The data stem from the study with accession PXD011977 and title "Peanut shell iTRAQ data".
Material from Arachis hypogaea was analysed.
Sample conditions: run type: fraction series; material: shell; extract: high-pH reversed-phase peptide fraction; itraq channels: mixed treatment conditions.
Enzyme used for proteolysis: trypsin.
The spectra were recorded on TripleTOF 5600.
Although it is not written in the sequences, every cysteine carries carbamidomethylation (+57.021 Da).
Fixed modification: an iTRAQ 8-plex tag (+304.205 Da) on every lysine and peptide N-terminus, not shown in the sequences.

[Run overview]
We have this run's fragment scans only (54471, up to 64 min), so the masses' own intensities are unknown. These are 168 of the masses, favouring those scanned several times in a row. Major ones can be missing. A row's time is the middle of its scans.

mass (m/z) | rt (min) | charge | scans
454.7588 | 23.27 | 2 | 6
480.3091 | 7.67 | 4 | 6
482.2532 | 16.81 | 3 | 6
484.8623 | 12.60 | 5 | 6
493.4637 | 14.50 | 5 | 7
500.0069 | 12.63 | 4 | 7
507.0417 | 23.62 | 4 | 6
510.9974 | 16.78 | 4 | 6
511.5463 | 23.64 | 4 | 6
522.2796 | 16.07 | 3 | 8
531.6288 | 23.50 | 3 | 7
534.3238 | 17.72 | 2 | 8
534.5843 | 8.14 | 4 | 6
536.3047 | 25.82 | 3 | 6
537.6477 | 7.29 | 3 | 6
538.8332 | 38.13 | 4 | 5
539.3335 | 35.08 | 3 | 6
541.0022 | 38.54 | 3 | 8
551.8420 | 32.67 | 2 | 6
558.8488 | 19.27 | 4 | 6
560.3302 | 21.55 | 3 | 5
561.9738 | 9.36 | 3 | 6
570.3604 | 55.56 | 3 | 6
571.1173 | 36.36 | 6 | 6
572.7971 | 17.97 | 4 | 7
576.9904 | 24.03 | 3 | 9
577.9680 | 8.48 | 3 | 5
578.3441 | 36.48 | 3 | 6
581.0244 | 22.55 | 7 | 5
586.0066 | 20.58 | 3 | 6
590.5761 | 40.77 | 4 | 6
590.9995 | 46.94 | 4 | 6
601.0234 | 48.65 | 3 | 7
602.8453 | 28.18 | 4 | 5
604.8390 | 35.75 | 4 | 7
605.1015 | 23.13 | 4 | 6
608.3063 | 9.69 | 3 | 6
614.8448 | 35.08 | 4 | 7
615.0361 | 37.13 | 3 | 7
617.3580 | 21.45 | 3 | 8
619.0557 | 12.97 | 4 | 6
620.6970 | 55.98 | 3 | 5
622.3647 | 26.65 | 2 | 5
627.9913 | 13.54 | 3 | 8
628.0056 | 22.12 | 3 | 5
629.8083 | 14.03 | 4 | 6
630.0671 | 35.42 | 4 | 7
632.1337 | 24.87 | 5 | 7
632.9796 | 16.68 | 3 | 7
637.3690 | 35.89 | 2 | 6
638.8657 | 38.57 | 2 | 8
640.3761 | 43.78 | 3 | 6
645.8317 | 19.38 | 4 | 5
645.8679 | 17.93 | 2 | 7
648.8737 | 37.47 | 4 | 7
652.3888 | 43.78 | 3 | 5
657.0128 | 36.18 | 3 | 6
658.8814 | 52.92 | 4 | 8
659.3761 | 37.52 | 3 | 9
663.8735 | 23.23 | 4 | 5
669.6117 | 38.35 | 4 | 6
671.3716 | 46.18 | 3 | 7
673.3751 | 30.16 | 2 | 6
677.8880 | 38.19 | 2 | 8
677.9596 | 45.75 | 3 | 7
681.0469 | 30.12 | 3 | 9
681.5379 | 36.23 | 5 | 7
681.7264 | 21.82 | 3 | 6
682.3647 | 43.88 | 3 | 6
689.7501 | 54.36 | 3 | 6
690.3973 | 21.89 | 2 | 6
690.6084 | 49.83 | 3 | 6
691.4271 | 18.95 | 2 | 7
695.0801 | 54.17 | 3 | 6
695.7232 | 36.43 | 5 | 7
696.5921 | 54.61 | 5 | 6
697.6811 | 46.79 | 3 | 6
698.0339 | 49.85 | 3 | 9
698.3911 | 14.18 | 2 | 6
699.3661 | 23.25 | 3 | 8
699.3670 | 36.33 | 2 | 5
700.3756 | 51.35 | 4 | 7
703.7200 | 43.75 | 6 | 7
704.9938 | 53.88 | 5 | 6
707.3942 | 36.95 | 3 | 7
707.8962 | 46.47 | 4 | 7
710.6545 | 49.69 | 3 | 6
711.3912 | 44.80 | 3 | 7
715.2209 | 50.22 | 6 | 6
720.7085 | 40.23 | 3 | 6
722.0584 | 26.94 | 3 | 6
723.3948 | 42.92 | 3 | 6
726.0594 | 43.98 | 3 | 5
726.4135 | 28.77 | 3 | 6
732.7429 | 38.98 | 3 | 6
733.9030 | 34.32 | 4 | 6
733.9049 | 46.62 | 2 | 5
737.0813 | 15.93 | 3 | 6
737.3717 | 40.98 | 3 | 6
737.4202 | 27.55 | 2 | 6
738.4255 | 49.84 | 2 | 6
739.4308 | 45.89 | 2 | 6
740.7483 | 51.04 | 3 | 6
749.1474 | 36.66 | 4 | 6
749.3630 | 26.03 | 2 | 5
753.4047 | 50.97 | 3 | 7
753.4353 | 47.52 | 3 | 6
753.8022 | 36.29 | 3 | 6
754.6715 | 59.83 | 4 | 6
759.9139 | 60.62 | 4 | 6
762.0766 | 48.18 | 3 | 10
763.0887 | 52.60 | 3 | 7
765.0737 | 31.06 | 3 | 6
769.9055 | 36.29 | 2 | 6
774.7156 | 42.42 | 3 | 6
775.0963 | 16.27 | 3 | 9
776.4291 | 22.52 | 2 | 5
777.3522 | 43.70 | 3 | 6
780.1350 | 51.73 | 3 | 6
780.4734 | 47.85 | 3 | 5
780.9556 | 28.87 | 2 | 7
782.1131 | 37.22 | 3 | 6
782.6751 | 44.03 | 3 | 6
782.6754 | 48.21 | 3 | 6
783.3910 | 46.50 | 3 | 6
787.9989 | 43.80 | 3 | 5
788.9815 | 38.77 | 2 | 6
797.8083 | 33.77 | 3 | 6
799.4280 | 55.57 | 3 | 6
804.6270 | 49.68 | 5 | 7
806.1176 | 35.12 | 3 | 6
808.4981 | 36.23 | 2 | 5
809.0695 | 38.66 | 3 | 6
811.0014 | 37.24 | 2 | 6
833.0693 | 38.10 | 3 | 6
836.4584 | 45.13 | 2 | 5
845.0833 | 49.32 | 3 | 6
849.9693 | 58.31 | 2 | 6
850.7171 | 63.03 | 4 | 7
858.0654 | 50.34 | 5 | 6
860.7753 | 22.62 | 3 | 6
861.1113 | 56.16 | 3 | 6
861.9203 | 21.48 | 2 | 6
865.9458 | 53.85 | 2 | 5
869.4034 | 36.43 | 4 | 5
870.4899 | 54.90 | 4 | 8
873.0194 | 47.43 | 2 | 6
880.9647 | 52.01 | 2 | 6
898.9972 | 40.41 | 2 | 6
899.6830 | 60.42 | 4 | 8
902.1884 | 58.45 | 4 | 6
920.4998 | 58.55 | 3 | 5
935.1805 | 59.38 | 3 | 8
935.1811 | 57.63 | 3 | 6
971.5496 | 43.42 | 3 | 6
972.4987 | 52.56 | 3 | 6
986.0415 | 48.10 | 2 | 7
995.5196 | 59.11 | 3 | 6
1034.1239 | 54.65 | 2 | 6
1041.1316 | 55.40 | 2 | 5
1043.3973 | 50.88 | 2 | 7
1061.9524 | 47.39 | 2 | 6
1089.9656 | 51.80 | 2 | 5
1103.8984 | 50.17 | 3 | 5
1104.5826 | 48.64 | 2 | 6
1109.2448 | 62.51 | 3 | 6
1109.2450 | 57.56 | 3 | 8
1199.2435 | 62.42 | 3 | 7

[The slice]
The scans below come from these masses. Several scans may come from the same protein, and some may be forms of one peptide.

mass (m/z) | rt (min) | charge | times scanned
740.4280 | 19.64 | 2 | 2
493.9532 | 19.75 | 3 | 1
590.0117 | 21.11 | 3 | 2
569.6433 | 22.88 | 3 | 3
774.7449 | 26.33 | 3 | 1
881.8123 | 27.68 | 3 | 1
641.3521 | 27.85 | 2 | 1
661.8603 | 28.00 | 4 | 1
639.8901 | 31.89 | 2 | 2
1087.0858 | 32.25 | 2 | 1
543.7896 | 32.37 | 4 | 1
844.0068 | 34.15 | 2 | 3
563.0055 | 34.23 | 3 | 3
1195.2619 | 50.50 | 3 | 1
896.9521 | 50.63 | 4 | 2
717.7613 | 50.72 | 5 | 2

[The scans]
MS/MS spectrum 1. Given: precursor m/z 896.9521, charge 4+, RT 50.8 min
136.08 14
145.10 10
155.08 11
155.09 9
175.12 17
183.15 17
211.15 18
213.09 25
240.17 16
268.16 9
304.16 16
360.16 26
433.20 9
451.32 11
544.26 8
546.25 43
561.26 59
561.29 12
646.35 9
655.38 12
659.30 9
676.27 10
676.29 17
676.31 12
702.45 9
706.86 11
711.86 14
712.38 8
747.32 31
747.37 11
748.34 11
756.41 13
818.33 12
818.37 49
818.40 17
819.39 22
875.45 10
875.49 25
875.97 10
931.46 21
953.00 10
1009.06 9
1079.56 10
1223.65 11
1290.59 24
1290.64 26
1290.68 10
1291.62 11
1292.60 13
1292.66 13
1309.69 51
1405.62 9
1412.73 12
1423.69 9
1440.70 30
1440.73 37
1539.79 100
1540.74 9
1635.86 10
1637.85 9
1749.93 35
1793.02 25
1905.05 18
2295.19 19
Best match: QLRPYMESMVPLPGIYDPDFIAAN(+0.98)QEER
Match confidence: 98%
Fragment assignments:
136.08 14 imm. Y
145.10 10 ?
155.08 11 ?
155.09 9 ?
175.12 17 y1
183.15 17 int(PL-CO)
211.15 18 int(PL)
213.09 25 ?
240.17 16 ?
268.16 9 ?
304.16 16 y2
360.16 26 int(PDF)
433.20 9 y3
451.32 11 ?
544.26 8 ?
546.25 43 int(PGIYD)
561.26 59 y4
561.29 12 ?
646.35 9 b8-H2O²⁺
655.38 12 ?
659.30 9 ?
676.27 10 ?
676.29 17 y5
676.31 12 ?
702.45 9 b3
706.86 11 ?
711.86 14 b9-H2O²⁺
712.38 8 ?
747.32 31 y6
747.37 11 ?
748.34 11 ?
756.41 13 ?
818.33 12 ?
818.37 49 y7
818.40 17 ?
819.39 22 ?
875.45 10 ?
875.49 25 ?
875.97 10 ?
931.46 21 y8
953.00 10 ?
1009.06 9 b15²⁺
1079.56 10 ?
1223.65 11 ?
1290.59 24 y11
1290.64 26 ?
1290.68 10 ?
1291.62 11 ?
1292.60 13 ?
1292.66 13 b8-NH3
1309.69 51 b8
1405.62 9 y12
1412.73 12 a9
1423.69 9 b9-NH3
1440.70 30 ?
1440.73 37 b9
1539.79 100 b10
1540.74 9 ?
1635.86 10 ?
1637.85 9 ?
1749.93 35 b12
1793.02 25 ?
1905.05 18 ?
2295.19 19 b17

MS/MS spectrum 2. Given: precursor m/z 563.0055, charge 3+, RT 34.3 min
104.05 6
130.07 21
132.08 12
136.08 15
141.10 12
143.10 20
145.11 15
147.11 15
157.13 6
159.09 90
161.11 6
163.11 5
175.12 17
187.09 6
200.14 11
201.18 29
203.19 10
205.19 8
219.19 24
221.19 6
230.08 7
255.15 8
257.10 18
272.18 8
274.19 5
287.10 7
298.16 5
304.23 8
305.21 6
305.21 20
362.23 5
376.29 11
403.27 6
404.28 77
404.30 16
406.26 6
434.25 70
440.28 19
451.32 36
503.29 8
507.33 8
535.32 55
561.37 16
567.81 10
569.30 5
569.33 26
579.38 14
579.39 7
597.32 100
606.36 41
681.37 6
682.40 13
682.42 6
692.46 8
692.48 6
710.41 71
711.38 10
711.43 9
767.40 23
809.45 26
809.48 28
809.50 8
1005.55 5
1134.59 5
Best match: EYLVWLQK
Match confidence: 99%
Fragment assignments:
104.05 6 ?
130.07 21 ?
132.08 12 ?
136.08 15 imm. Y
141.10 12 ?
143.10 20 ?
145.11 15 ?
147.11 15 ?
157.13 6 ?
159.09 90 imm. W
161.11 6 ?
163.11 5 ?
175.12 17 ?
187.09 6 ?
200.14 11 ?
201.18 29 ?
203.19 10 ?
205.19 8 ?
219.19 24 ?
221.19 6 ?
230.08 7 ?
255.15 8 ?
257.10 18 ?
272.18 8 ?
274.19 5 ?
287.10 7 ?
298.16 5 ?
304.23 8 ?
305.21 6 ?
305.21 20 ?
362.23 5 ?
376.29 11 ?
403.27 6 ?
404.28 77 ?
404.30 16 ?
406.26 6 a1
434.25 70 b1
440.28 19 ?
451.32 36 y1
503.29 8 ?
507.33 8 ?
535.32 55 ?
561.37 16 y2-H2O
567.81 10 ?
569.30 5 ?
569.33 26 a2
579.38 14 y2
579.39 7 ?
597.32 100 b2
606.36 41 ?
681.37 6 ?
682.40 13 ?
682.42 6 ?
692.46 8 y3
692.48 6 ?
710.41 71 b3
711.38 10 ?
711.43 9 ?
767.40 23 ?
809.45 26 ?
809.48 28 b4
809.50 8 ?
1005.55 5 ?
1134.59 5 ?

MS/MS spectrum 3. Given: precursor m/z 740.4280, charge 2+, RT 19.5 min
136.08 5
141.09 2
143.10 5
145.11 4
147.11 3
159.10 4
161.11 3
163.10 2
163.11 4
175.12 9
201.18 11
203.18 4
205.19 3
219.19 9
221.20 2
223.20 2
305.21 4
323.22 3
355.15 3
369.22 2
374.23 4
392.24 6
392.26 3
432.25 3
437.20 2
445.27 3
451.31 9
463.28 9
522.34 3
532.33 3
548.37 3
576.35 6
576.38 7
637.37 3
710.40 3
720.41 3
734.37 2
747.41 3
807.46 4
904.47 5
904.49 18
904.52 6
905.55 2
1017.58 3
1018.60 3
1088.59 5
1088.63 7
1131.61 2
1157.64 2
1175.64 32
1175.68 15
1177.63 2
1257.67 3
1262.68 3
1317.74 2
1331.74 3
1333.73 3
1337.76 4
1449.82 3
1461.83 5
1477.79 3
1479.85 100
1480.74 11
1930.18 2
Best match: SALPSSTIMIR
Match confidence: 99%
Fragment assignments:
136.08 5 ?
141.09 2 ?
143.10 5 ?
145.11 4 ?
147.11 3 ?
159.10 4 ?
161.11 3 ?
163.10 2 ?
163.11 4 ?
175.12 9 y1
201.18 11 ?
203.18 4 ?
205.19 3 ?
219.19 9 ?
221.20 2 ?
223.20 2 ?
305.21 4 tag ion
323.22 3 ?
355.15 3 ?
369.22 2 ?
374.23 4 ?
392.24 6 b1
392.26 3 ?
432.25 3 ?
437.20 2 ?
445.27 3 b2-H2O
451.31 9 ?
463.28 9 b2
522.34 3 ?
532.33 3 y4
548.37 3 a3
576.35 6 ?
576.38 7 ?
637.37 3 ?
710.40 3 ?
720.41 3 y6
734.37 2 ?
747.41 3 ?
807.46 4 ?
904.47 5 ?
904.49 18 y8
904.52 6 ?
905.55 2 ?
1017.58 3 y9
1018.60 3 ?
1088.59 5 ?
1088.63 7 y10
1131.61 2 ?
1157.64 2 ?
1175.64 32 ?
1175.68 15 ?
1177.63 2 ?
1257.67 3 ?
1262.68 3 ?
1317.74 2 ?
1331.74 3 ?
1333.73 3 ?
1337.76 4 ?
1449.82 3 ?
1461.83 5 ?
1477.79 3 ?
1479.85 100 prec
1480.74 11 ?
1930.18 2 ?

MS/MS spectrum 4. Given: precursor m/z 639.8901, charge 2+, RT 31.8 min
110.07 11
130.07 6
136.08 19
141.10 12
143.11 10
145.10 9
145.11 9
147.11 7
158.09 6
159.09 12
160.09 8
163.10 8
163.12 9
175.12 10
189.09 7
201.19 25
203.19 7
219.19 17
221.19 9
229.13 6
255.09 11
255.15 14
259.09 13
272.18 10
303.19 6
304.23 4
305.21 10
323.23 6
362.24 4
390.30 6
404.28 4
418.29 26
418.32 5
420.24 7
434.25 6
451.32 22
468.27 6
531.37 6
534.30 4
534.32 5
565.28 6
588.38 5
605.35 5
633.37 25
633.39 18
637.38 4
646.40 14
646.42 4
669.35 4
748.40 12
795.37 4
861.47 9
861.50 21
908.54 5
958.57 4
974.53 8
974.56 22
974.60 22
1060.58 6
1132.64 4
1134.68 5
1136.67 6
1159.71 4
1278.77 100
Best match: ILDVYVPR
Match confidence: 99%
Fragment assignments:
110.07 11 ?
130.07 6 ?
136.08 19 imm. Y
141.10 12 ?
143.11 10 ?
145.10 9 ?
145.11 9 ?
147.11 7 ?
158.09 6 y1-NH3
159.09 12 ?
160.09 8 ?
163.10 8 ?
163.12 9 ?
175.12 10 y1
189.09 7 ?
201.19 25 ?
203.19 7 ?
219.19 17 ?
221.19 9 ?
229.13 6 ?
255.09 11 ?
255.15 14 ?
259.09 13 ?
272.18 10 y2
303.19 6 ?
304.23 4 ?
305.21 10 tag ion
323.23 6 ?
362.24 4 ?
390.30 6 a1
404.28 4 ?
418.29 26 b1
418.32 5 ?
420.24 7 ?
434.25 6 ?
451.32 22 ?
468.27 6 ?
531.37 6 b2
534.30 4 y4
534.32 5 ?
565.28 6 ?
588.38 5 ?
605.35 5 ?
633.37 25 y5
633.39 18 ?
637.38 4 ?
646.40 14 b3
646.42 4 ?
669.35 4 ?
748.40 12 y6
795.37 4 ?
861.47 9 y7
861.50 21 ?
908.54 5 b5
958.57 4 ?
974.53 8 ?
974.56 22 ?
974.60 22 ?
1060.58 6 ?
1132.64 4 ?
1134.68 5 ?
1136.67 6 ?
1159.71 4 ?
1278.77 100 prec

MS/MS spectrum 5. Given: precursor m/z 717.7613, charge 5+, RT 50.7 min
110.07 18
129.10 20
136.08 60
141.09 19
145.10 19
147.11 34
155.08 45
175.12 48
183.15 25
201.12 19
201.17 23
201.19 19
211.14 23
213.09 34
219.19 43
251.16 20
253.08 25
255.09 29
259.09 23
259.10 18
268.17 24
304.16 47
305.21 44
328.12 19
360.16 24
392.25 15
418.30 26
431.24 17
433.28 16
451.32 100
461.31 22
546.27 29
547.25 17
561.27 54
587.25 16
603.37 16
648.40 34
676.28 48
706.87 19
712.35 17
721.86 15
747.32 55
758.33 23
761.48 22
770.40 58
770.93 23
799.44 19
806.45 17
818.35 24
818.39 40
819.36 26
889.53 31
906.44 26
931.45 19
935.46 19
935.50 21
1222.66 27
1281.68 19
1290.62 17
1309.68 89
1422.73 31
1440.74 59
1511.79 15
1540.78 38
Same neutral mass as scan 1, at another charge and at about the same time. Recurring here: that scan's b9, y1, y2, y4, y5, y6, y7 and y8.
Best match: QLRPYMESMVPLPGIYDPDFIAAN(+0.98)QEER
Match confidence: 85%
Runners-up: other, 15%
Fragment assignments:
110.07 18 ?
129.10 20 ?
136.08 60 imm. Y
141.09 19 ?
145.10 19 ?
147.11 34 ?
155.08 45 ?
175.12 48 y1
183.15 25 ?
201.12 19 ?
201.17 23 ?
201.19 19 ?
211.14 23 ?
213.09 34 ?
219.19 43 ?
251.16 20 ?
253.08 25 ?
255.09 29 ?
259.09 23 ?
259.10 18 ?
268.17 24 ?
304.16 47 y2
305.21 44 tag ion
328.12 19 ?
360.16 24 int(PDF)
392.25 15 ?
418.30 26 ?
431.24 17 ?
433.28 16 b1
451.32 100 ?
461.31 22 ?
546.27 29 ?
547.25 17 ?
561.27 54 y4
587.25 16 ?
603.37 16 ?
648.40 34 ?
676.28 48 y5
706.87 19 ?
712.35 17 b9-NH3²⁺
721.86 15 ?
747.32 55 y6
758.33 23 ?
761.48 22 ?
770.40 58 b10²⁺
770.93 23 ?
799.44 19 ?
806.45 17 ?
818.35 24 y7
818.39 40 ?
819.36 26 ?
889.53 31 ?
906.44 26 ?
931.45 19 y8
935.46 19 ?
935.50 21 ?
1222.66 27 b7
1281.68 19 ?
1290.62 17 ?
1309.68 89 b8
1422.73 31 b9-H2O
1440.74 59 b9
1511.79 15 ?
1540.78 38 ?

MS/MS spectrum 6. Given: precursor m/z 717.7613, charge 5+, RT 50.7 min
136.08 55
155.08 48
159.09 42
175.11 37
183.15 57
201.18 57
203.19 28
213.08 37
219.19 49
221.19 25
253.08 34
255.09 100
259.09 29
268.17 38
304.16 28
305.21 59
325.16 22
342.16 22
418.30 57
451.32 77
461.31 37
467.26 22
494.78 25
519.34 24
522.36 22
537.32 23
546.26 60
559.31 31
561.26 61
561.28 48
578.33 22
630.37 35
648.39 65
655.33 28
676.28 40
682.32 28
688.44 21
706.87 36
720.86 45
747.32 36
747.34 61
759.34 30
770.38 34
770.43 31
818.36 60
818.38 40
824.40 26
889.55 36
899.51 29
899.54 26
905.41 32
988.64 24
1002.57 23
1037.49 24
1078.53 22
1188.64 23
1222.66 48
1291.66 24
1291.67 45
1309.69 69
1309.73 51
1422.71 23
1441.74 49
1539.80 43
Same precursor as scan 5 and at about the same time. Recurring here: scan 5's b7, b8, y2, y4, y5, y6 and y7.
Best match: QLRPYMESMVPLPGIYDPDFIAAN(+0.98)QEER
Match confidence: 85%
Runners-up: other, 15%
Fragment assignments:
136.08 55 imm. Y
155.08 48 ?
159.09 42 ?
175.11 37 ?
183.15 57 ?
201.18 57 ?
203.19 28 ?
213.08 37 ?
219.19 49 ?
221.19 25 ?
253.08 34 ?
255.09 100 ?
259.09 29 ?
268.17 38 ?
304.16 28 y2
305.21 59 tag ion
325.16 22 ?
342.16 22 ?
418.30 57 ?
451.32 77 ?
461.31 37 ?
467.26 22 ?
494.78 25 ?
519.34 24 ?
522.36 22 ?
537.32 23 ?
546.26 60 ?
559.31 31 ?
561.26 61 y4
561.28 48 ?
578.33 22 ?
630.37 35 ?
648.39 65 ?
655.33 28 ?
676.28 40 y5
682.32 28 ?
688.44 21 ?
706.87 36 ?
720.86 45 b9²⁺
747.32 36 y6
747.34 61 ?
759.34 30 ?
770.38 34 ?
770.43 31 ?
818.36 60 y7
818.38 40 ?
824.40 26 ?
889.55 36 ?
899.51 29 ?
899.54 26 ?
905.41 32 ?
988.64 24 ?
1002.57 23 ?
1037.49 24 ?
1078.53 22 y9
1188.64 23 ?
1222.66 48 b7
1291.66 24 ?
1291.67 45 b8-H2O
1309.69 69 b8
1309.73 51 ?
1422.71 23 b9-H2O
1441.74 49 ?
1539.80 43 b10

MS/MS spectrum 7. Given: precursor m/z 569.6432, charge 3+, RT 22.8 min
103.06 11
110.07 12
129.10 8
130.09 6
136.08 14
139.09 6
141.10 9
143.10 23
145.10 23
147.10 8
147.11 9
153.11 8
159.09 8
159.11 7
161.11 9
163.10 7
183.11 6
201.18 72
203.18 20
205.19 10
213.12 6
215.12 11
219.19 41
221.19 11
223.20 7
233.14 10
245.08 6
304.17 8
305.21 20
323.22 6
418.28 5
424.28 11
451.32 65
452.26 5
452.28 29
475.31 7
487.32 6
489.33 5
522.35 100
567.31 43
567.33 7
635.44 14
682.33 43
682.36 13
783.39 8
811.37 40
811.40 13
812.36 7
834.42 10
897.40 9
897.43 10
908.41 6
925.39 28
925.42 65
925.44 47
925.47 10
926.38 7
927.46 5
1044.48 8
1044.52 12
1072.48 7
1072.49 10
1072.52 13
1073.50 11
Best match: FDDENFIAK
Match confidence: 99%
Fragment assignments:
103.06 11 ?
110.07 12 ?
129.10 8 ?
130.09 6 ?
136.08 14 ?
139.09 6 ?
141.10 9 ?
143.10 23 ?
145.10 23 ?
147.10 8 ?
147.11 9 ?
153.11 8 ?
159.09 8 ?
159.11 7 ?
161.11 9 ?
163.10 7 ?
183.11 6 ?
201.18 72 ?
203.18 20 ?
205.19 10 ?
213.12 6 ?
215.12 11 ?
219.19 41 ?
221.19 11 ?
223.20 7 ?
233.14 10 ?
245.08 6 ?
304.17 8 ?
305.21 20 tag ion
323.22 6 ?
418.28 5 ?
424.28 11 a1
451.32 65 y1
452.26 5 ?
452.28 29 b1
475.31 7 ?
487.32 6 ?
489.33 5 ?
522.35 100 y2
567.31 43 b2
567.33 7 ?
635.44 14 y3
682.33 43 b3
682.36 13 ?
783.39 8 ?
811.37 40 b4
811.40 13 ?
812.36 7 ?
834.42 10 ?
897.40 9 ?
897.43 10 a5
908.41 6 ?
925.39 28 ?
925.42 65 b5
925.44 47 ?
925.47 10 ?
926.38 7 ?
927.46 5 ?
1044.48 8 ?
1044.52 12 ?
1072.48 7 ?
1072.49 10 b6
1072.52 13 ?
1073.50 11 b6+i

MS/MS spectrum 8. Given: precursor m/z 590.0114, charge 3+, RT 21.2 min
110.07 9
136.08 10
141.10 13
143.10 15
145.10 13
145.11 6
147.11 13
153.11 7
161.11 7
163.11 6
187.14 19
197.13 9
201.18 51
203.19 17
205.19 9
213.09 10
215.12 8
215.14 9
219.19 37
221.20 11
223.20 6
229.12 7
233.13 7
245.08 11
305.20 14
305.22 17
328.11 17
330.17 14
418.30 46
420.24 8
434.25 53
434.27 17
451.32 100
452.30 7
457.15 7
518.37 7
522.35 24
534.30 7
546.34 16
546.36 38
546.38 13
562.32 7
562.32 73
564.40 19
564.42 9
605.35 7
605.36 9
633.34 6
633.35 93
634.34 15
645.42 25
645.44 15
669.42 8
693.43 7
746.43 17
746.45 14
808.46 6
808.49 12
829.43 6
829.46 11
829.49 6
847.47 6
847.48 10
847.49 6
Best match: EQAITLDEIK
Match confidence: 99%
Fragment assignments:
110.07 9 ?
136.08 10 ?
141.10 13 ?
143.10 15 ?
145.10 13 ?
145.11 6 ?
147.11 13 ?
153.11 7 ?
161.11 7 ?
163.11 6 ?
187.14 19 ?
197.13 9 ?
201.18 51 ?
203.19 17 ?
205.19 9 ?
213.09 10 ?
215.12 8 ?
215.14 9 ?
219.19 37 ?
221.20 11 ?
223.20 6 ?
229.12 7 ?
233.13 7 ?
245.08 11 ?
305.20 14 ?
305.22 17 ?
328.11 17 ?
330.17 14 ?
418.30 46 ?
420.24 8 ?
434.25 53 b1
434.27 17 ?
451.32 100 y1
452.30 7 ?
457.15 7 ?
518.37 7 ?
522.35 24 ?
534.30 7 ?
546.34 16 ?
546.36 38 ?
546.38 13 ?
562.32 7 b2
562.32 73 ?
564.40 19 y2
564.42 9 ?
605.35 7 a3
605.36 9 ?
633.34 6 ?
633.35 93 b3
634.34 15 ?
645.42 25 ?
645.44 15 ?
669.42 8 ?
693.43 7 ?
746.43 17 b4
746.45 14 ?
808.46 6 y4
808.49 12 ?
829.43 6 ?
829.46 11 b5-H2O
829.49 6 ?
847.47 6 ?
847.48 10 b5
847.49 6 ?

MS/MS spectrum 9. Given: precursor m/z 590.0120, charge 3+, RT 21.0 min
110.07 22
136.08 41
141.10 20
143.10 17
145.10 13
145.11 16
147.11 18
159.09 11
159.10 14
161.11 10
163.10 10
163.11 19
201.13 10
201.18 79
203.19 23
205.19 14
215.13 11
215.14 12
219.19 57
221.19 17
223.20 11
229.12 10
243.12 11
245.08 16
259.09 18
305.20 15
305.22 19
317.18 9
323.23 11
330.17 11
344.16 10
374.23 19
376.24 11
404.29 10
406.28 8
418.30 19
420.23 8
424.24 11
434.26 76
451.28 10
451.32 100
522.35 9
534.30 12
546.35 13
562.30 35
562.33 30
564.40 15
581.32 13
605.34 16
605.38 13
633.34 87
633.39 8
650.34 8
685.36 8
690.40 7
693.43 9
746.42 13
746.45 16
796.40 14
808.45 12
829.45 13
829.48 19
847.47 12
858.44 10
The same precursor as scan 8 and at about the same time. Shared peaks include scan 8's b1, b3, b5, y1, y2 and y4.
Best match: EQAITLDEIK
Match confidence: 99%
Fragment assignments:
110.07 22 ?
136.08 41 ?
141.10 20 ?
143.10 17 ?
145.10 13 ?
145.11 16 ?
147.11 18 ?
159.09 11 ?
159.10 14 ?
161.11 10 ?
163.10 10 ?
163.11 19 ?
201.13 10 ?
201.18 79 ?
203.19 23 ?
205.19 14 ?
215.13 11 ?
215.14 12 ?
219.19 57 ?
221.19 17 ?
223.20 11 ?
229.12 10 ?
243.12 11 ?
245.08 16 ?
259.09 18 ?
305.20 15 ?
305.22 19 ?
317.18 9 ?
323.23 11 ?
330.17 11 ?
344.16 10 ?
374.23 19 ?
376.24 11 ?
404.29 10 ?
406.28 8 ?
418.30 19 ?
420.23 8 ?
424.24 11 ?
434.26 76 b1
451.28 10 ?
451.32 100 y1
522.35 9 ?
534.30 12 a2
546.35 13 ?
562.30 35 b2
562.33 30 ?
564.40 15 y2
581.32 13 ?
605.34 16 ?
605.38 13 ?
633.34 87 b3
633.39 8 ?
650.34 8 ?
685.36 8 ?
690.40 7 ?
693.43 9 y3
746.42 13 ?
746.45 16 b4
796.40 14 ?
808.45 12 y4
829.45 13 ?
829.48 19 b5-H2O
847.47 12 b5
858.44 10 ?

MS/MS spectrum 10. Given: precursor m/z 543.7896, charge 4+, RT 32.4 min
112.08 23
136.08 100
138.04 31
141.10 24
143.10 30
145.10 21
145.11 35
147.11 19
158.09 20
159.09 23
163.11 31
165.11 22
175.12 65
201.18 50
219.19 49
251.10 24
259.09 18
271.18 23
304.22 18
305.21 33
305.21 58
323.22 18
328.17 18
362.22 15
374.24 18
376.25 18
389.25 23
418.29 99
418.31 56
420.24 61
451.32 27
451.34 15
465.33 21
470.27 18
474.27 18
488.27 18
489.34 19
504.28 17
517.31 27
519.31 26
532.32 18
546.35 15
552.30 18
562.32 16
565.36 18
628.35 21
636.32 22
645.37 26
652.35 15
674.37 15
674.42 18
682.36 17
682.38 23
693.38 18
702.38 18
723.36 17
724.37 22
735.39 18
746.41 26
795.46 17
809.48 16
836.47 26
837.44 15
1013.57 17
Best match: IQQANYFGSLTQASAIR
Match confidence: 90%
Fragment assignments:
112.08 23 ?
136.08 100 imm. Y
138.04 31 ?
141.10 24 ?
143.10 30 ?
145.10 21 ?
145.11 35 ?
147.11 19 ?
158.09 20 y1-NH3
159.09 23 ?
163.11 31 ?
165.11 22 ?
175.12 65 y1
201.18 50 ?
219.19 49 ?
251.10 24 ?
259.09 18 ?
271.18 23 y2-NH3
304.22 18 ?
305.21 33 ?
305.21 58 tag ion
323.22 18 ?
328.17 18 ?
362.22 15 ?
374.24 18 ?
376.25 18 ?
389.25 23 ?
418.29 99 b1
418.31 56 ?
420.24 61 ?
451.32 27 ?
451.34 15 ?
465.33 21 ?
470.27 18 ?
474.27 18 ?
488.27 18 ?
489.34 19 ?
504.28 17 ?
517.31 27 y5
519.31 26 ?
532.32 18 ?
546.35 15 b2
552.30 18 ?
562.32 16 ?
565.36 18 ?
628.35 21 y6-NH3
636.32 22 ?
645.37 26 y6
652.35 15 ?
674.37 15 ?
674.42 18 b3
682.36 17 ?
682.38 23 ?
693.38 18 ?
702.38 18 ?
723.36 17 ?
724.37 22 ?
735.39 18 ?
746.41 26 y7
795.46 17 ?
809.48 16 ?
836.47 26 ?
837.44 15 ?
1013.57 17 ?

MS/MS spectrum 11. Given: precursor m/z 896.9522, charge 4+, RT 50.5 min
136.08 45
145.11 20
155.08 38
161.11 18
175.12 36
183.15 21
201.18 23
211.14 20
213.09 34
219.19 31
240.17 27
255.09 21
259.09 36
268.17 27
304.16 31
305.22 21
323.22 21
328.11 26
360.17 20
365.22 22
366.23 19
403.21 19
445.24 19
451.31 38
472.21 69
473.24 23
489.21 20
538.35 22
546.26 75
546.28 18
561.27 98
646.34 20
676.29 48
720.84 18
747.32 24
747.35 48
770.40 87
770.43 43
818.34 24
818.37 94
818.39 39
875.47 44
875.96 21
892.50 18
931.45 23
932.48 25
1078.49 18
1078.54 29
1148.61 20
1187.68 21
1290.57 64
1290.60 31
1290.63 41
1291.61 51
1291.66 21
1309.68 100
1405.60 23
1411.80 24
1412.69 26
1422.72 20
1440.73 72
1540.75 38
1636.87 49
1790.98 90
Same precursor as scan 1 and at about the same time. Recurring here: that scan's y2, y4, y5, y6, y7, y8, y11 and y12.
Best match: QLRPYMESMVPLPGIYDPDFIAAN(+0.98)QEER
Match confidence: 98%
Fragment assignments:
136.08 45 imm. Y
145.11 20 ?
155.08 38 ?
161.11 18 ?
175.12 36 y1
183.15 21 ?
201.18 23 ?
211.14 20 ?
213.09 34 ?
219.19 31 ?
240.17 27 ?
255.09 21 ?
259.09 36 ?
268.17 27 int(LPG)
304.16 31 y2
305.22 21 ?
323.22 21 ?
328.11 26 int(DPD)
360.17 20 ?
365.22 22 int(PLPG)
366.23 19 ?
403.21 19 ?
445.24 19 ?
451.31 38 ?
472.21 69 ?
473.24 23 int(PDFI)
489.21 20 ?
538.35 22 ?
546.26 75 int(PGIYD)
546.28 18 ?
561.27 98 y4
646.34 20 b8-H2O²⁺
676.29 48 y5
720.84 18 ?
747.32 24 y6
747.35 48 ?
770.40 87 b10²⁺
770.43 43 ?
818.34 24 ?
818.37 94 y7
818.39 39 ?
875.47 44 b12²⁺
875.96 21 ?
892.50 18 ?
931.45 23 y8
932.48 25 ?
1078.49 18 ?
1078.54 29 ?
1148.61 20 ?
1187.68 21 ?
1290.57 64 ?
1290.60 31 y11
1290.63 41 ?
1291.61 51 ?
1291.66 21 b8-H2O
1309.68 100 b8
1405.60 23 y12
1411.80 24 ?
1412.69 26 ?
1422.72 20 b9-H2O
1440.73 72 b9
1540.75 38 ?
1636.87 49 b11
1790.98 90 ?

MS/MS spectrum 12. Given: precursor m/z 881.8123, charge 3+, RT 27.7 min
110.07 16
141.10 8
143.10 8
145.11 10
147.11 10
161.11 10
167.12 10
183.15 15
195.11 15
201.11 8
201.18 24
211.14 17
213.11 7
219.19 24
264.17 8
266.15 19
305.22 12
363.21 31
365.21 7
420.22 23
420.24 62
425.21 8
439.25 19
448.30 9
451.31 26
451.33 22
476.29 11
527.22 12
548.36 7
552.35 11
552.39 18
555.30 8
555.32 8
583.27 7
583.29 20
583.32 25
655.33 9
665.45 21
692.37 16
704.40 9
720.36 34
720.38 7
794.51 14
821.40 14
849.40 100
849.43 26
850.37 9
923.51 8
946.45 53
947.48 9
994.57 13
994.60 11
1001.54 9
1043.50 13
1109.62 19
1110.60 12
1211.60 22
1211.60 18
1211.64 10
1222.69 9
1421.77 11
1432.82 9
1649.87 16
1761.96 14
Best match: DYHEPPPAPLIDAEELTK
Match confidence: 99%
Fragment assignments:
110.07 16 imm. H
141.10 8 ?
143.10 8 ?
145.11 10 ?
147.11 10 ?
161.11 10 ?
167.12 10 int(PP-CO)
183.15 15 ?
195.11 15 int(PP)
201.11 8 ?
201.18 24 ?
211.14 17 ?
213.11 7 ?
219.19 24 ?
264.17 8 ?
266.15 19 int(PPA)
305.22 12 ?
363.21 31 ?
365.21 7 ?
420.22 23 ?
420.24 62 b1
425.21 8 b4²⁺
439.25 19 ?
448.30 9 ?
451.31 26 y1
451.33 22 ?
476.29 11 int(PPAPL)
527.22 12 int(YHEP)
548.36 7 ?
552.35 11 ?
552.39 18 ?
555.30 8 y7²⁺
555.32 8 ?
583.27 7 ?
583.29 20 b2
583.32 25 ?
655.33 9 ?
665.45 21 y3
692.37 16 a3
704.40 9 ?
720.36 34 b3
720.38 7 ?
794.51 14 ?
821.40 14 ?
849.40 100 b4
849.43 26 ?
850.37 9 ?
923.51 8 ?
946.45 53 b5
947.48 9 ?
994.57 13 y6
994.60 11 ?
1001.54 9 ?
1043.50 13 b6
1109.62 19 y7
1110.60 12 ?
1211.60 22 ?
1211.60 18 b8
1211.64 10 ?
1222.69 9 y8
1421.77 11 ?
1432.82 9 y10
1649.87 16 b12
1761.96 14 ?

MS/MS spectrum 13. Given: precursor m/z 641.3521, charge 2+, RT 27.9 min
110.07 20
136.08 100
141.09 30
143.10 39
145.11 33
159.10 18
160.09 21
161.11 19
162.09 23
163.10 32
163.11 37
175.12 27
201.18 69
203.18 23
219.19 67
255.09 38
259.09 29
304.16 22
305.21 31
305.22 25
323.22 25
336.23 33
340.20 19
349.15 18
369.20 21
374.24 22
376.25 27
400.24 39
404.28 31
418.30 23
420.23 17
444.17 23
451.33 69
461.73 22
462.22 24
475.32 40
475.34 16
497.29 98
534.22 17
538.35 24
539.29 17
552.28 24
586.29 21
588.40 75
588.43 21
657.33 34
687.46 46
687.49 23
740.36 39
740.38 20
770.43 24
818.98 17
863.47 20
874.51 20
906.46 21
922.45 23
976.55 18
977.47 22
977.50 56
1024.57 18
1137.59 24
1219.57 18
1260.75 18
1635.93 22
Best match: AMLENIMR
Match confidence: 90%
Fragment assignments:
110.07 20 ?
136.08 100 ?
141.09 30 ?
143.10 39 ?
145.11 33 ?
159.10 18 ?
160.09 21 ?
161.11 19 ?
162.09 23 ?
163.10 32 ?
163.11 37 ?
175.12 27 ?
201.18 69 ?
203.18 23 ?
219.19 67 ?
255.09 38 ?
259.09 29 ?
304.16 22 ?
305.21 31 ?
305.22 25 ?
323.22 25 ?
336.23 33 ?
340.20 19 ?
349.15 18 ?
369.20 21 ?
374.24 22 ?
376.25 27 b1
400.24 39 ?
404.28 31 ?
418.30 23 ?
420.23 17 ?
444.17 23 ?
451.33 69 ?
461.73 22 ?
462.22 24 ?
475.32 40 ?
475.34 16 ?
497.29 98 ?
534.22 17 ?
538.35 24 ?
539.29 17 ?
552.28 24 ?
586.29 21 ?
588.40 75 ?
588.43 21 ?
657.33 34 ?
687.46 46 ?
687.49 23 ?
740.36 39 ?
740.38 20 ?
770.43 24 ?
818.98 17 ?
863.47 20 b5
874.51 20 ?
906.46 21 y7
922.45 23 ?
976.55 18 b6
977.47 22 ?
977.50 56 ?
1024.57 18 ?
1137.59 24 ?
1219.57 18 ?
1260.75 18 ?
1635.93 22 ?

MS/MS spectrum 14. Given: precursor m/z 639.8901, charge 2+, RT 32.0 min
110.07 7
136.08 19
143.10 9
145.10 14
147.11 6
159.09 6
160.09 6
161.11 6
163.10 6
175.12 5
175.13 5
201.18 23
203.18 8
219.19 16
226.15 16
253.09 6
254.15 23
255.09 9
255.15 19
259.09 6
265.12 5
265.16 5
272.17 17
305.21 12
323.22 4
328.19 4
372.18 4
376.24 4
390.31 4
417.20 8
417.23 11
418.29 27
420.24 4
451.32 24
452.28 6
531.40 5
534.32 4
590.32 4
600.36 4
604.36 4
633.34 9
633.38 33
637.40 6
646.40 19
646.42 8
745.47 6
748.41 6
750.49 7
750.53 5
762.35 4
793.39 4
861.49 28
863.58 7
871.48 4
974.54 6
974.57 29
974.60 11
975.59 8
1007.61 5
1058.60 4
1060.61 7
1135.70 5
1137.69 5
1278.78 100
The same precursor as scan 4 and at about the same time. Recurring here: that scan's b1, b3, y2, y5, y6 and y7.
Best match: ILDVYVPR
Match confidence: 99%
Fragment assignments:
110.07 7 ?
136.08 19 imm. Y
143.10 9 ?
145.10 14 ?
147.11 6 ?
159.09 6 ?
160.09 6 ?
161.11 6 ?
163.10 6 ?
175.12 5 ?
175.13 5 ?
201.18 23 ?
203.18 8 ?
219.19 16 ?
226.15 16 ?
253.09 6 ?
254.15 23 ?
255.09 9 ?
255.15 19 y2-NH3
259.09 6 ?
265.12 5 ?
265.16 5 ?
272.17 17 y2
305.21 12 tag ion
323.22 4 ?
328.19 4 int(LDV)
372.18 4 ?
376.24 4 ?
390.31 4 ?
417.20 8 ?
417.23 11 ?
418.29 27 b1
420.24 4 ?
451.32 24 ?
452.28 6 ?
531.40 5 ?
534.32 4 ?
590.32 4 ?
600.36 4 ?
604.36 4 ?
633.34 9 ?
633.38 33 y5
637.40 6 ?
646.40 19 b3
646.42 8 ?
745.47 6 b4
748.41 6 y6
750.49 7 ?
750.53 5 ?
762.35 4 ?
793.39 4 ?
861.49 28 y7
863.58 7 ?
871.48 4 ?
974.54 6 ?
974.57 29 ?
974.60 11 ?
975.59 8 ?
1007.61 5 b6
1058.60 4 ?
1060.61 7 ?
1135.70 5 ?
1137.69 5 ?
1278.78 100 prec

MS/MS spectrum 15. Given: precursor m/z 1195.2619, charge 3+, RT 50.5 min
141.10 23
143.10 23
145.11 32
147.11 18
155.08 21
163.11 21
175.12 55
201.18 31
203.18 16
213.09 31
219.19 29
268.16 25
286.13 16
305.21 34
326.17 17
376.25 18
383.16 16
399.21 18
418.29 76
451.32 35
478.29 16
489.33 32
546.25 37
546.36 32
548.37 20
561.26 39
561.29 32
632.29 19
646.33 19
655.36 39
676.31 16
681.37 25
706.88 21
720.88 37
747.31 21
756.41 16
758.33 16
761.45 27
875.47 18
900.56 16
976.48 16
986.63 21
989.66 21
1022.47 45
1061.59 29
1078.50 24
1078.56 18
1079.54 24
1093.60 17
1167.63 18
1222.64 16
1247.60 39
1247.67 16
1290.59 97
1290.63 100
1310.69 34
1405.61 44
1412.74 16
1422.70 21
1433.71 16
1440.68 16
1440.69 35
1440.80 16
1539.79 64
Relative to scan 5, this peptide measures about 1.01 Da lighter. Recurring here: that scan's b7, y1 and y4.
Best match: QLRPYMESMVPLPGIYDPDFIAANQEER
Match confidence: 90%
Fragment assignments:
141.10 23 ?
143.10 23 ?
145.11 32 ?
147.11 18 ?
155.08 21 ?
163.11 21 ?
175.12 55 y1
201.18 31 ?
203.18 16 ?
213.09 31 ?
219.19 29 ?
268.16 25 ?
286.13 16 ?
305.21 34 ?
326.17 17 ?
376.25 18 ?
383.16 16 ?
399.21 18 ?
418.29 76 ?
451.32 35 ?
478.29 16 ?
489.33 32 ?
546.25 37 ?
546.36 32 b2
548.37 20 ?
561.26 39 y4
561.29 32 ?
632.29 19 ?
646.33 19 b8-H2O²⁺
655.36 39 ?
676.31 16 ?
681.37 25 ?
706.88 21 ?
720.88 37 b9²⁺
747.31 21 ?
756.41 16 ?
758.33 16 ?
761.45 27 ?
875.47 18 b12²⁺
900.56 16 ?
976.48 16 ?
986.63 21 ?
989.66 21 ?
1022.47 45 ?
1061.59 29 ?
1078.50 24 ?
1078.56 18 ?
1079.54 24 ?
1093.60 17 b6
1167.63 18 ?
1222.64 16 b7
1247.60 39 ?
1247.67 16 ?
1290.59 97 ?
1290.63 100 ?
1310.69 34 ?
1405.61 44 ?
1412.74 16 ?
1422.70 21 b9-H2O
1433.71 16 ?
1440.68 16 ?
1440.69 35 ?
1440.80 16 ?
1539.79 64 b10

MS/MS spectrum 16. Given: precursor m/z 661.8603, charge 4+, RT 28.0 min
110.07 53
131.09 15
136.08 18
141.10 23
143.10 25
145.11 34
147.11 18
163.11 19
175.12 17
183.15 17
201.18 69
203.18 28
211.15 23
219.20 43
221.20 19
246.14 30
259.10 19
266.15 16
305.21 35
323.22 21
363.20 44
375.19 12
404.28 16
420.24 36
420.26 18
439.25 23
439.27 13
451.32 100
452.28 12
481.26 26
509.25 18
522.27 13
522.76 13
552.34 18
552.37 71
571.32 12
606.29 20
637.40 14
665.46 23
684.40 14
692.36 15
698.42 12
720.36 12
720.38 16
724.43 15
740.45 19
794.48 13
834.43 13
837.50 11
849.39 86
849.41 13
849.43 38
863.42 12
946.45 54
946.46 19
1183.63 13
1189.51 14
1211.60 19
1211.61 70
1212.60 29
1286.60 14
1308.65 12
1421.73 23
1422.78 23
Best match: DYHEPPPAPLIDAEELTK via the M+1 peak
Match confidence: 99%
Fragment assignments:
110.07 53 imm. H
131.09 15 ?
136.08 18 imm. Y
141.10 23 ?
143.10 25 ?
145.11 34 ?
147.11 18 ?
163.11 19 ?
175.12 17 ?
183.15 17 ?
201.18 69 ?
203.18 28 ?
211.15 23 ?
219.20 43 ?
221.20 19 ?
246.14 30 ?
259.10 19 ?
266.15 16 int(PPA)
305.21 35 tag ion
323.22 21 ?
363.20 44 int(PPPA)
375.19 12 ?
404.28 16 ?
420.24 36 b1
420.26 18 ?
439.25 23 int(PLID)
439.27 13 ?
451.32 100 y1
452.28 12 ?
481.26 26 ?
509.25 18 ?
522.27 13 ?
522.76 13 ?
552.34 18 ?
552.37 71 y2
571.32 12 ?
606.29 20 ?
637.40 14 ?
665.46 23 ?
684.40 14 ?
692.36 15 a3
698.42 12 ?
720.36 12 b3
720.38 16 ?
724.43 15 ?
740.45 19 ?
794.48 13 y4
834.43 13 ?
837.50 11 ?
849.39 86 ?
849.41 13 b4
849.43 38 ?
863.42 12 ?
946.45 54 b5
946.46 19 ?
1183.63 13 ?
1189.51 14 ?
1211.60 19 b8
1211.61 70 ?
1212.60 29 b8+i
1286.60 14 ?
1308.65 12 b9
1421.73 23 b10
1422.78 23 ?

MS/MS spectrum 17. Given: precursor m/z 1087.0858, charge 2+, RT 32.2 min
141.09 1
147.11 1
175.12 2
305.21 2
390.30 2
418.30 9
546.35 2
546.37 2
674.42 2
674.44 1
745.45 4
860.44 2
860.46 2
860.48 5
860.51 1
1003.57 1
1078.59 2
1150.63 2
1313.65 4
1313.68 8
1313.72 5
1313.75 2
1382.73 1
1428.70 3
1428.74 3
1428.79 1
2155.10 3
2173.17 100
Compared with scan 10, this peptide measures about 1.03 Da heavier. The peaks in common include that scan's b1, b2, b3 and y1.
Best match: IQQAN(+0.98)YFGSLTQASAIR
Match confidence: 90%
Fragment assignments:
141.09 1 ?
147.11 1 ?
175.12 2 y1
305.21 2 tag ion
390.30 2 a1
418.30 9 b1
546.35 2 b2
546.37 2 ?
674.42 2 b3
674.44 1 ?
745.45 4 b4
860.44 2 ?
860.46 2 ?
860.48 5 b5
860.51 1 ?
1003.57 1 ?
1078.59 2 ?
1150.63 2 y11
1313.65 4 ?
1313.68 8 y12
1313.72 5 ?
1313.75 2 ?
1382.73 1 ?
1428.70 3 y13
1428.74 3 ?
1428.79 1 ?
2155.10 3 ?
2173.17 100 ?

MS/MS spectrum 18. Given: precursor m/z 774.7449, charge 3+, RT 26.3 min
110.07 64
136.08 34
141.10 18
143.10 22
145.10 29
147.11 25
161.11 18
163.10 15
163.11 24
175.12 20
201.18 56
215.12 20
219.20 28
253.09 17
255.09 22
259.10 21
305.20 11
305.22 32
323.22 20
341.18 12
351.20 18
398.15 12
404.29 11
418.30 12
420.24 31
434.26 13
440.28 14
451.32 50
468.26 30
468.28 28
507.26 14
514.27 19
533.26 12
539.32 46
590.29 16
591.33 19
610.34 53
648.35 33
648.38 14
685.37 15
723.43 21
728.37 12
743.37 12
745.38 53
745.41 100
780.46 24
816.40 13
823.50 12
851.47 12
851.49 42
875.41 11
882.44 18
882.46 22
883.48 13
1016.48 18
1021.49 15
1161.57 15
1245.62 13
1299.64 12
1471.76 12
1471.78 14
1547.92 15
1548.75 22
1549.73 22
Best match: YAALGAPTLYDHPGPVYGR
Match confidence: 99%
Fragment assignments:
110.07 64 imm. H
136.08 34 imm. Y
141.10 18 ?
143.10 22 ?
145.10 29 ?
147.11 25 ?
161.11 18 ?
163.10 15 ?
163.11 24 ?
175.12 20 y1
201.18 56 ?
215.12 20 ?
219.20 28 ?
253.09 17 ?
255.09 22 ?
259.10 21 ?
305.20 11 ?
305.22 32 tag ion
323.22 20 ?
341.18 12 ?
351.20 18 ?
398.15 12 ?
404.29 11 ?
418.30 12 ?
420.24 31 ?
434.26 13 ?
440.28 14 a1
451.32 50 ?
468.26 30 ?
468.28 28 b1
507.26 14 ?
514.27 19 int(PGPVY)
533.26 12 ?
539.32 46 b2
590.29 16 ?
591.33 19 y5
610.34 53 b3
648.35 33 y6
648.38 14 ?
685.37 15 ?
723.43 21 b4
728.37 12 y7-NH3
743.37 12 ?
745.38 53 ?
745.41 100 y7
780.46 24 b5
816.40 13 ?
823.50 12 a6
851.47 12 ?
851.49 42 b6
875.41 11 ?
882.44 18 ?
882.46 22 y8
883.48 13 ?
1016.48 18 ?
1021.49 15 ?
1161.57 15 ?
1245.62 13 ?
1299.64 12 ?
1471.76 12 y13
1471.78 14 ?
1547.92 15 ?
1548.75 22 ?
1549.73 22 ?

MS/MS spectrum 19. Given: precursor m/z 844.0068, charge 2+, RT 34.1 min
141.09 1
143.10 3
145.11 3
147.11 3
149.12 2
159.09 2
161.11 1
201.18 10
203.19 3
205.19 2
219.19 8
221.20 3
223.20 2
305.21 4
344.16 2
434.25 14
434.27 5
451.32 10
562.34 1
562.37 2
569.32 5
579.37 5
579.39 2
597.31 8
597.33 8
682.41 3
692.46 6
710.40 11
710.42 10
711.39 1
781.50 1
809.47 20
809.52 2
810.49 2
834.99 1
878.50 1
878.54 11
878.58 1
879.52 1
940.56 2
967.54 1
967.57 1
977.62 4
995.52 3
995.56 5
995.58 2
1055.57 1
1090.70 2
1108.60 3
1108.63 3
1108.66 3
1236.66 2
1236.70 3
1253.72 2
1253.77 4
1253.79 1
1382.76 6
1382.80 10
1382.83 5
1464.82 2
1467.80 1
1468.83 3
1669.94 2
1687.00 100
The same neutral mass as scan 2, at another charge and at about the same time. Recurring here: that scan's b1, b2, b3, b4, y1, y2 and y3.
Best match: EYLVWLQK
Match confidence: 99%
Fragment assignments:
141.09 1 ?
143.10 3 ?
145.11 3 ?
147.11 3 ?
149.12 2 ?
159.09 2 imm. W
161.11 1 ?
201.18 10 ?
203.19 3 ?
205.19 2 ?
219.19 8 ?
221.20 3 ?
223.20 2 ?
305.21 4 tag ion
344.16 2 ?
434.25 14 b1
434.27 5 ?
451.32 10 y1
562.34 1 y2-NH3
562.37 2 ?
569.32 5 a2
579.37 5 y2
579.39 2 ?
597.31 8 ?
597.33 8 b2
682.41 3 a3
692.46 6 y3
710.40 11 b3
710.42 10 ?
711.39 1 ?
781.50 1 ?
809.47 20 b4
809.52 2 ?
810.49 2 ?
834.99 1 prec-H2O²⁺
878.50 1 ?
878.54 11 y4
878.58 1 ?
879.52 1 ?
940.56 2 ?
967.54 1 ?
967.57 1 ?
977.62 4 y5
995.52 3 ?
995.56 5 b5
995.58 2 ?
1055.57 1 ?
1090.70 2 y6
1108.60 3 ?
1108.63 3 b6
1108.66 3 ?
1236.66 2 ?
1236.70 3 b7
1253.72 2 ?
1253.77 4 y7
1253.79 1 ?
1382.76 6 ?
1382.80 10 ?
1382.83 5 ?
1464.82 2 ?
1467.80 1 ?
1468.83 3 ?
1669.94 2 ?
1687.00 100 prec

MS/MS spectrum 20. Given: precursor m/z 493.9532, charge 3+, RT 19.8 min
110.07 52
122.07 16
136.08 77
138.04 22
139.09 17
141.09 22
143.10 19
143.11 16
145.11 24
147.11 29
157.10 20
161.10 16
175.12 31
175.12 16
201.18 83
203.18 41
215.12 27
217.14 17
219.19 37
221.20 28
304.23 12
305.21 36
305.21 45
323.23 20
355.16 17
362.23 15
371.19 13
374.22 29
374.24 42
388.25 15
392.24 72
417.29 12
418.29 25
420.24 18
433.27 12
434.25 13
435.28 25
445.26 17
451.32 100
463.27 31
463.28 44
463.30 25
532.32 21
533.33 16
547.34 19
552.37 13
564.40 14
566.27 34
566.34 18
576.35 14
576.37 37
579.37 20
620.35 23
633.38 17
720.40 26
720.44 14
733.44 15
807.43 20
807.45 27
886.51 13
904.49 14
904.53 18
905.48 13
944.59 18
The same neutral mass as scan 3, in a different charge state and at about the same time. Recurring here: that scan's b1, b2, y1, y6 and y8.
Best match: SALPSSTIMIR
Match confidence: 99%
Fragment assignments:
110.07 52 ?
122.07 16 ?
136.08 77 ?
138.04 22 ?
139.09 17 ?
141.09 22 ?
143.10 19 ?
143.11 16 ?
145.11 24 ?
147.11 29 ?
157.10 20 ?
161.10 16 ?
175.12 31 y1
175.12 16 ?
201.18 83 ?
203.18 41 ?
215.12 27 ?
217.14 17 ?
219.19 37 ?
221.20 28 ?
304.23 12 ?
305.21 36 ?
305.21 45 tag ion
323.23 20 ?
355.16 17 ?
362.23 15 ?
371.19 13 ?
374.22 29 ?
374.24 42 ?
388.25 15 ?
392.24 72 b1
417.29 12 ?
418.29 25 ?
420.24 18 ?
433.27 12 ?
434.25 13 ?
435.28 25 a2
445.26 17 b2-H2O
451.32 100 ?
463.27 31 ?
463.28 44 b2
463.30 25 ?
532.32 21 y4
533.33 16 ?
547.34 19 ?
552.37 13 ?
564.40 14 ?
566.27 34 ?
566.34 18 ?
576.35 14 ?
576.37 37 b3
579.37 20 ?
620.35 23 ?
633.38 17 y5
720.40 26 y6
720.44 14 ?
733.44 15 ?
807.43 20 y7
807.45 27 ?
886.51 13 ?
904.49 14 y8
904.53 18 ?
905.48 13 ?
944.59 18 ?

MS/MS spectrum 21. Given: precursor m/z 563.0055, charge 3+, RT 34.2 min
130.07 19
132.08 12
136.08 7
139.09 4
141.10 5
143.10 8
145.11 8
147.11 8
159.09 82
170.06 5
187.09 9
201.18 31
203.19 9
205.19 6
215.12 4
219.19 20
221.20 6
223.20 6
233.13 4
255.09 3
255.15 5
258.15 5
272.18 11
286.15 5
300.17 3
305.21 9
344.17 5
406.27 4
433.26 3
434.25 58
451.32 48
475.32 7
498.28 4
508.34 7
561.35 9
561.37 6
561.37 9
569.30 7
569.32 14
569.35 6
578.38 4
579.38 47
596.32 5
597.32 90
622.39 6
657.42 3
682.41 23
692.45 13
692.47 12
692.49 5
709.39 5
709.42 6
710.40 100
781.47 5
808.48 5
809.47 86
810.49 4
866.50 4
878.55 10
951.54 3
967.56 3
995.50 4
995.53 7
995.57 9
The same precursor as scan 2 and at about the same time. Shared peaks include that scan's b1, b2, b3, b4, y1, y2 and y3.
Best match: EYLVWLQK
Match confidence: 99%
Fragment assignments:
130.07 19 ?
132.08 12 ?
136.08 7 imm. Y
139.09 4 ?
141.10 5 ?
143.10 8 ?
145.11 8 ?
147.11 8 ?
159.09 82 imm. W
170.06 5 ?
187.09 9 ?
201.18 31 ?
203.19 9 ?
205.19 6 ?
215.12 4 ?
219.19 20 ?
221.20 6 ?
223.20 6 ?
233.13 4 ?
255.09 3 ?
255.15 5 ?
258.15 5 ?
272.18 11 ?
286.15 5 ?
300.17 3 ?
305.21 9 ?
344.17 5 ?
406.27 4 a1
433.26 3 ?
434.25 58 b1
451.32 48 y1
475.32 7 ?
498.28 4 ?
508.34 7 ?
561.35 9 ?
561.37 6 y2-H2O
561.37 9 ?
569.30 7 ?
569.32 14 a2
569.35 6 ?
578.38 4 ?
579.38 47 y2
596.32 5 ?
597.32 90 b2
622.39 6 ?
657.42 3 ?
682.41 23 a3
692.45 13 ?
692.47 12 y3
692.49 5 ?
709.39 5 ?
709.42 6 ?
710.40 100 b3
781.47 5 ?
808.48 5 ?
809.47 86 b4
810.49 4 ?
866.50 4 ?
878.55 10 y4
951.54 3 ?
967.56 3 a5
995.50 4 ?
995.53 7 ?
995.57 9 b5

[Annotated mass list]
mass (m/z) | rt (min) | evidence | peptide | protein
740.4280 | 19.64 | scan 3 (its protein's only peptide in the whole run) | SALPSSTIMIR | ATP-dependent Clp protease proteolytic subunit (A0A445ARW4) (rests on one peptide)
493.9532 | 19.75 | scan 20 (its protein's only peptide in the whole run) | SALPSSTIMIR | ATP-dependent Clp protease proteolytic subunit (A0A445ARW4) (rests on one peptide)
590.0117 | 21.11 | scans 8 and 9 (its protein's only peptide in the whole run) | EQAITLDEIK | Ferredoxin-thioredoxin reductase catalytic chain, chloroplastic (A0A445D116) (rests on one peptide)
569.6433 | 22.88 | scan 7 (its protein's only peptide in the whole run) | FDDENFIAK | peptidylprolyl isomerase (A0A444XZ95) (rests on one peptide)
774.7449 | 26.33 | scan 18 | YAALGAPTLYDHPGPVYGR | RRM domain-containing protein (A0A444ZAA2)
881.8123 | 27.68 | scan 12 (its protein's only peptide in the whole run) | DYHEPPPAPLIDAEELTK | Aquaporin (A0A445E4L0) (rests on one peptide)
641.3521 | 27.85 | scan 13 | AMLENIMR | a variant or close relative of inositol-3-phosphate synthase (A0A444ZX63)
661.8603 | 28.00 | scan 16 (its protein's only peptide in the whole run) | DYHEPPPAPLIDAEELTK via the M+1 peak | Aquaporin (A0A445E4L0) (rests on one peptide)
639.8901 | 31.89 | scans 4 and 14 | ILDVYVPR | RRM domain-containing protein (A0A444ZAA2)
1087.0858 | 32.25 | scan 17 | IQQAN(+0.98)YFGSLTQASAIR | inositol-3-phosphate synthase (A0A444ZX63)
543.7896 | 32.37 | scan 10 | IQQANYFGSLTQASAIR | inositol-3-phosphate synthase (A0A444ZX63)
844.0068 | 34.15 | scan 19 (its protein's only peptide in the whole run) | EYLVWLQK | Mitochondrial glycoprotein (A0A444YD64) (rests on one peptide)
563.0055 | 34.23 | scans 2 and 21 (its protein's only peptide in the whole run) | EYLVWLQK | Mitochondrial glycoprotein (A0A444YD64) (rests on one peptide)
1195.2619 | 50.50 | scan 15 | QLRPYMESMVPLPGIYDPDFIAANQEER | inositol-3-phosphate synthase (A0A444ZX63)
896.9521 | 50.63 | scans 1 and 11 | QLRPYMESMVPLPGIYDPDFIAAN(+0.98)QEER | inositol-3-phosphate synthase (A0A444ZX63)
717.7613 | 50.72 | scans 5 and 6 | QLRPYMESMVPLPGIYDPDFIAAN(+0.98)QEER | inositol-3-phosphate synthase (A0A444ZX63)

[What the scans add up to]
- Scans 1, 5, 6, 10, 11, 13, 15 and 17: 3 peptides of inositol-3-phosphate synthase (Ahy_A03g011898, A0A444ZX63) or of its close relatives.
- Scans 4, 14 and 18: 2 peptides of RRM domain-containing protein (Ahy_B05g079566, A0A444ZAA2). These scans cover residues 638-656 and 691-698 of its 800 residues.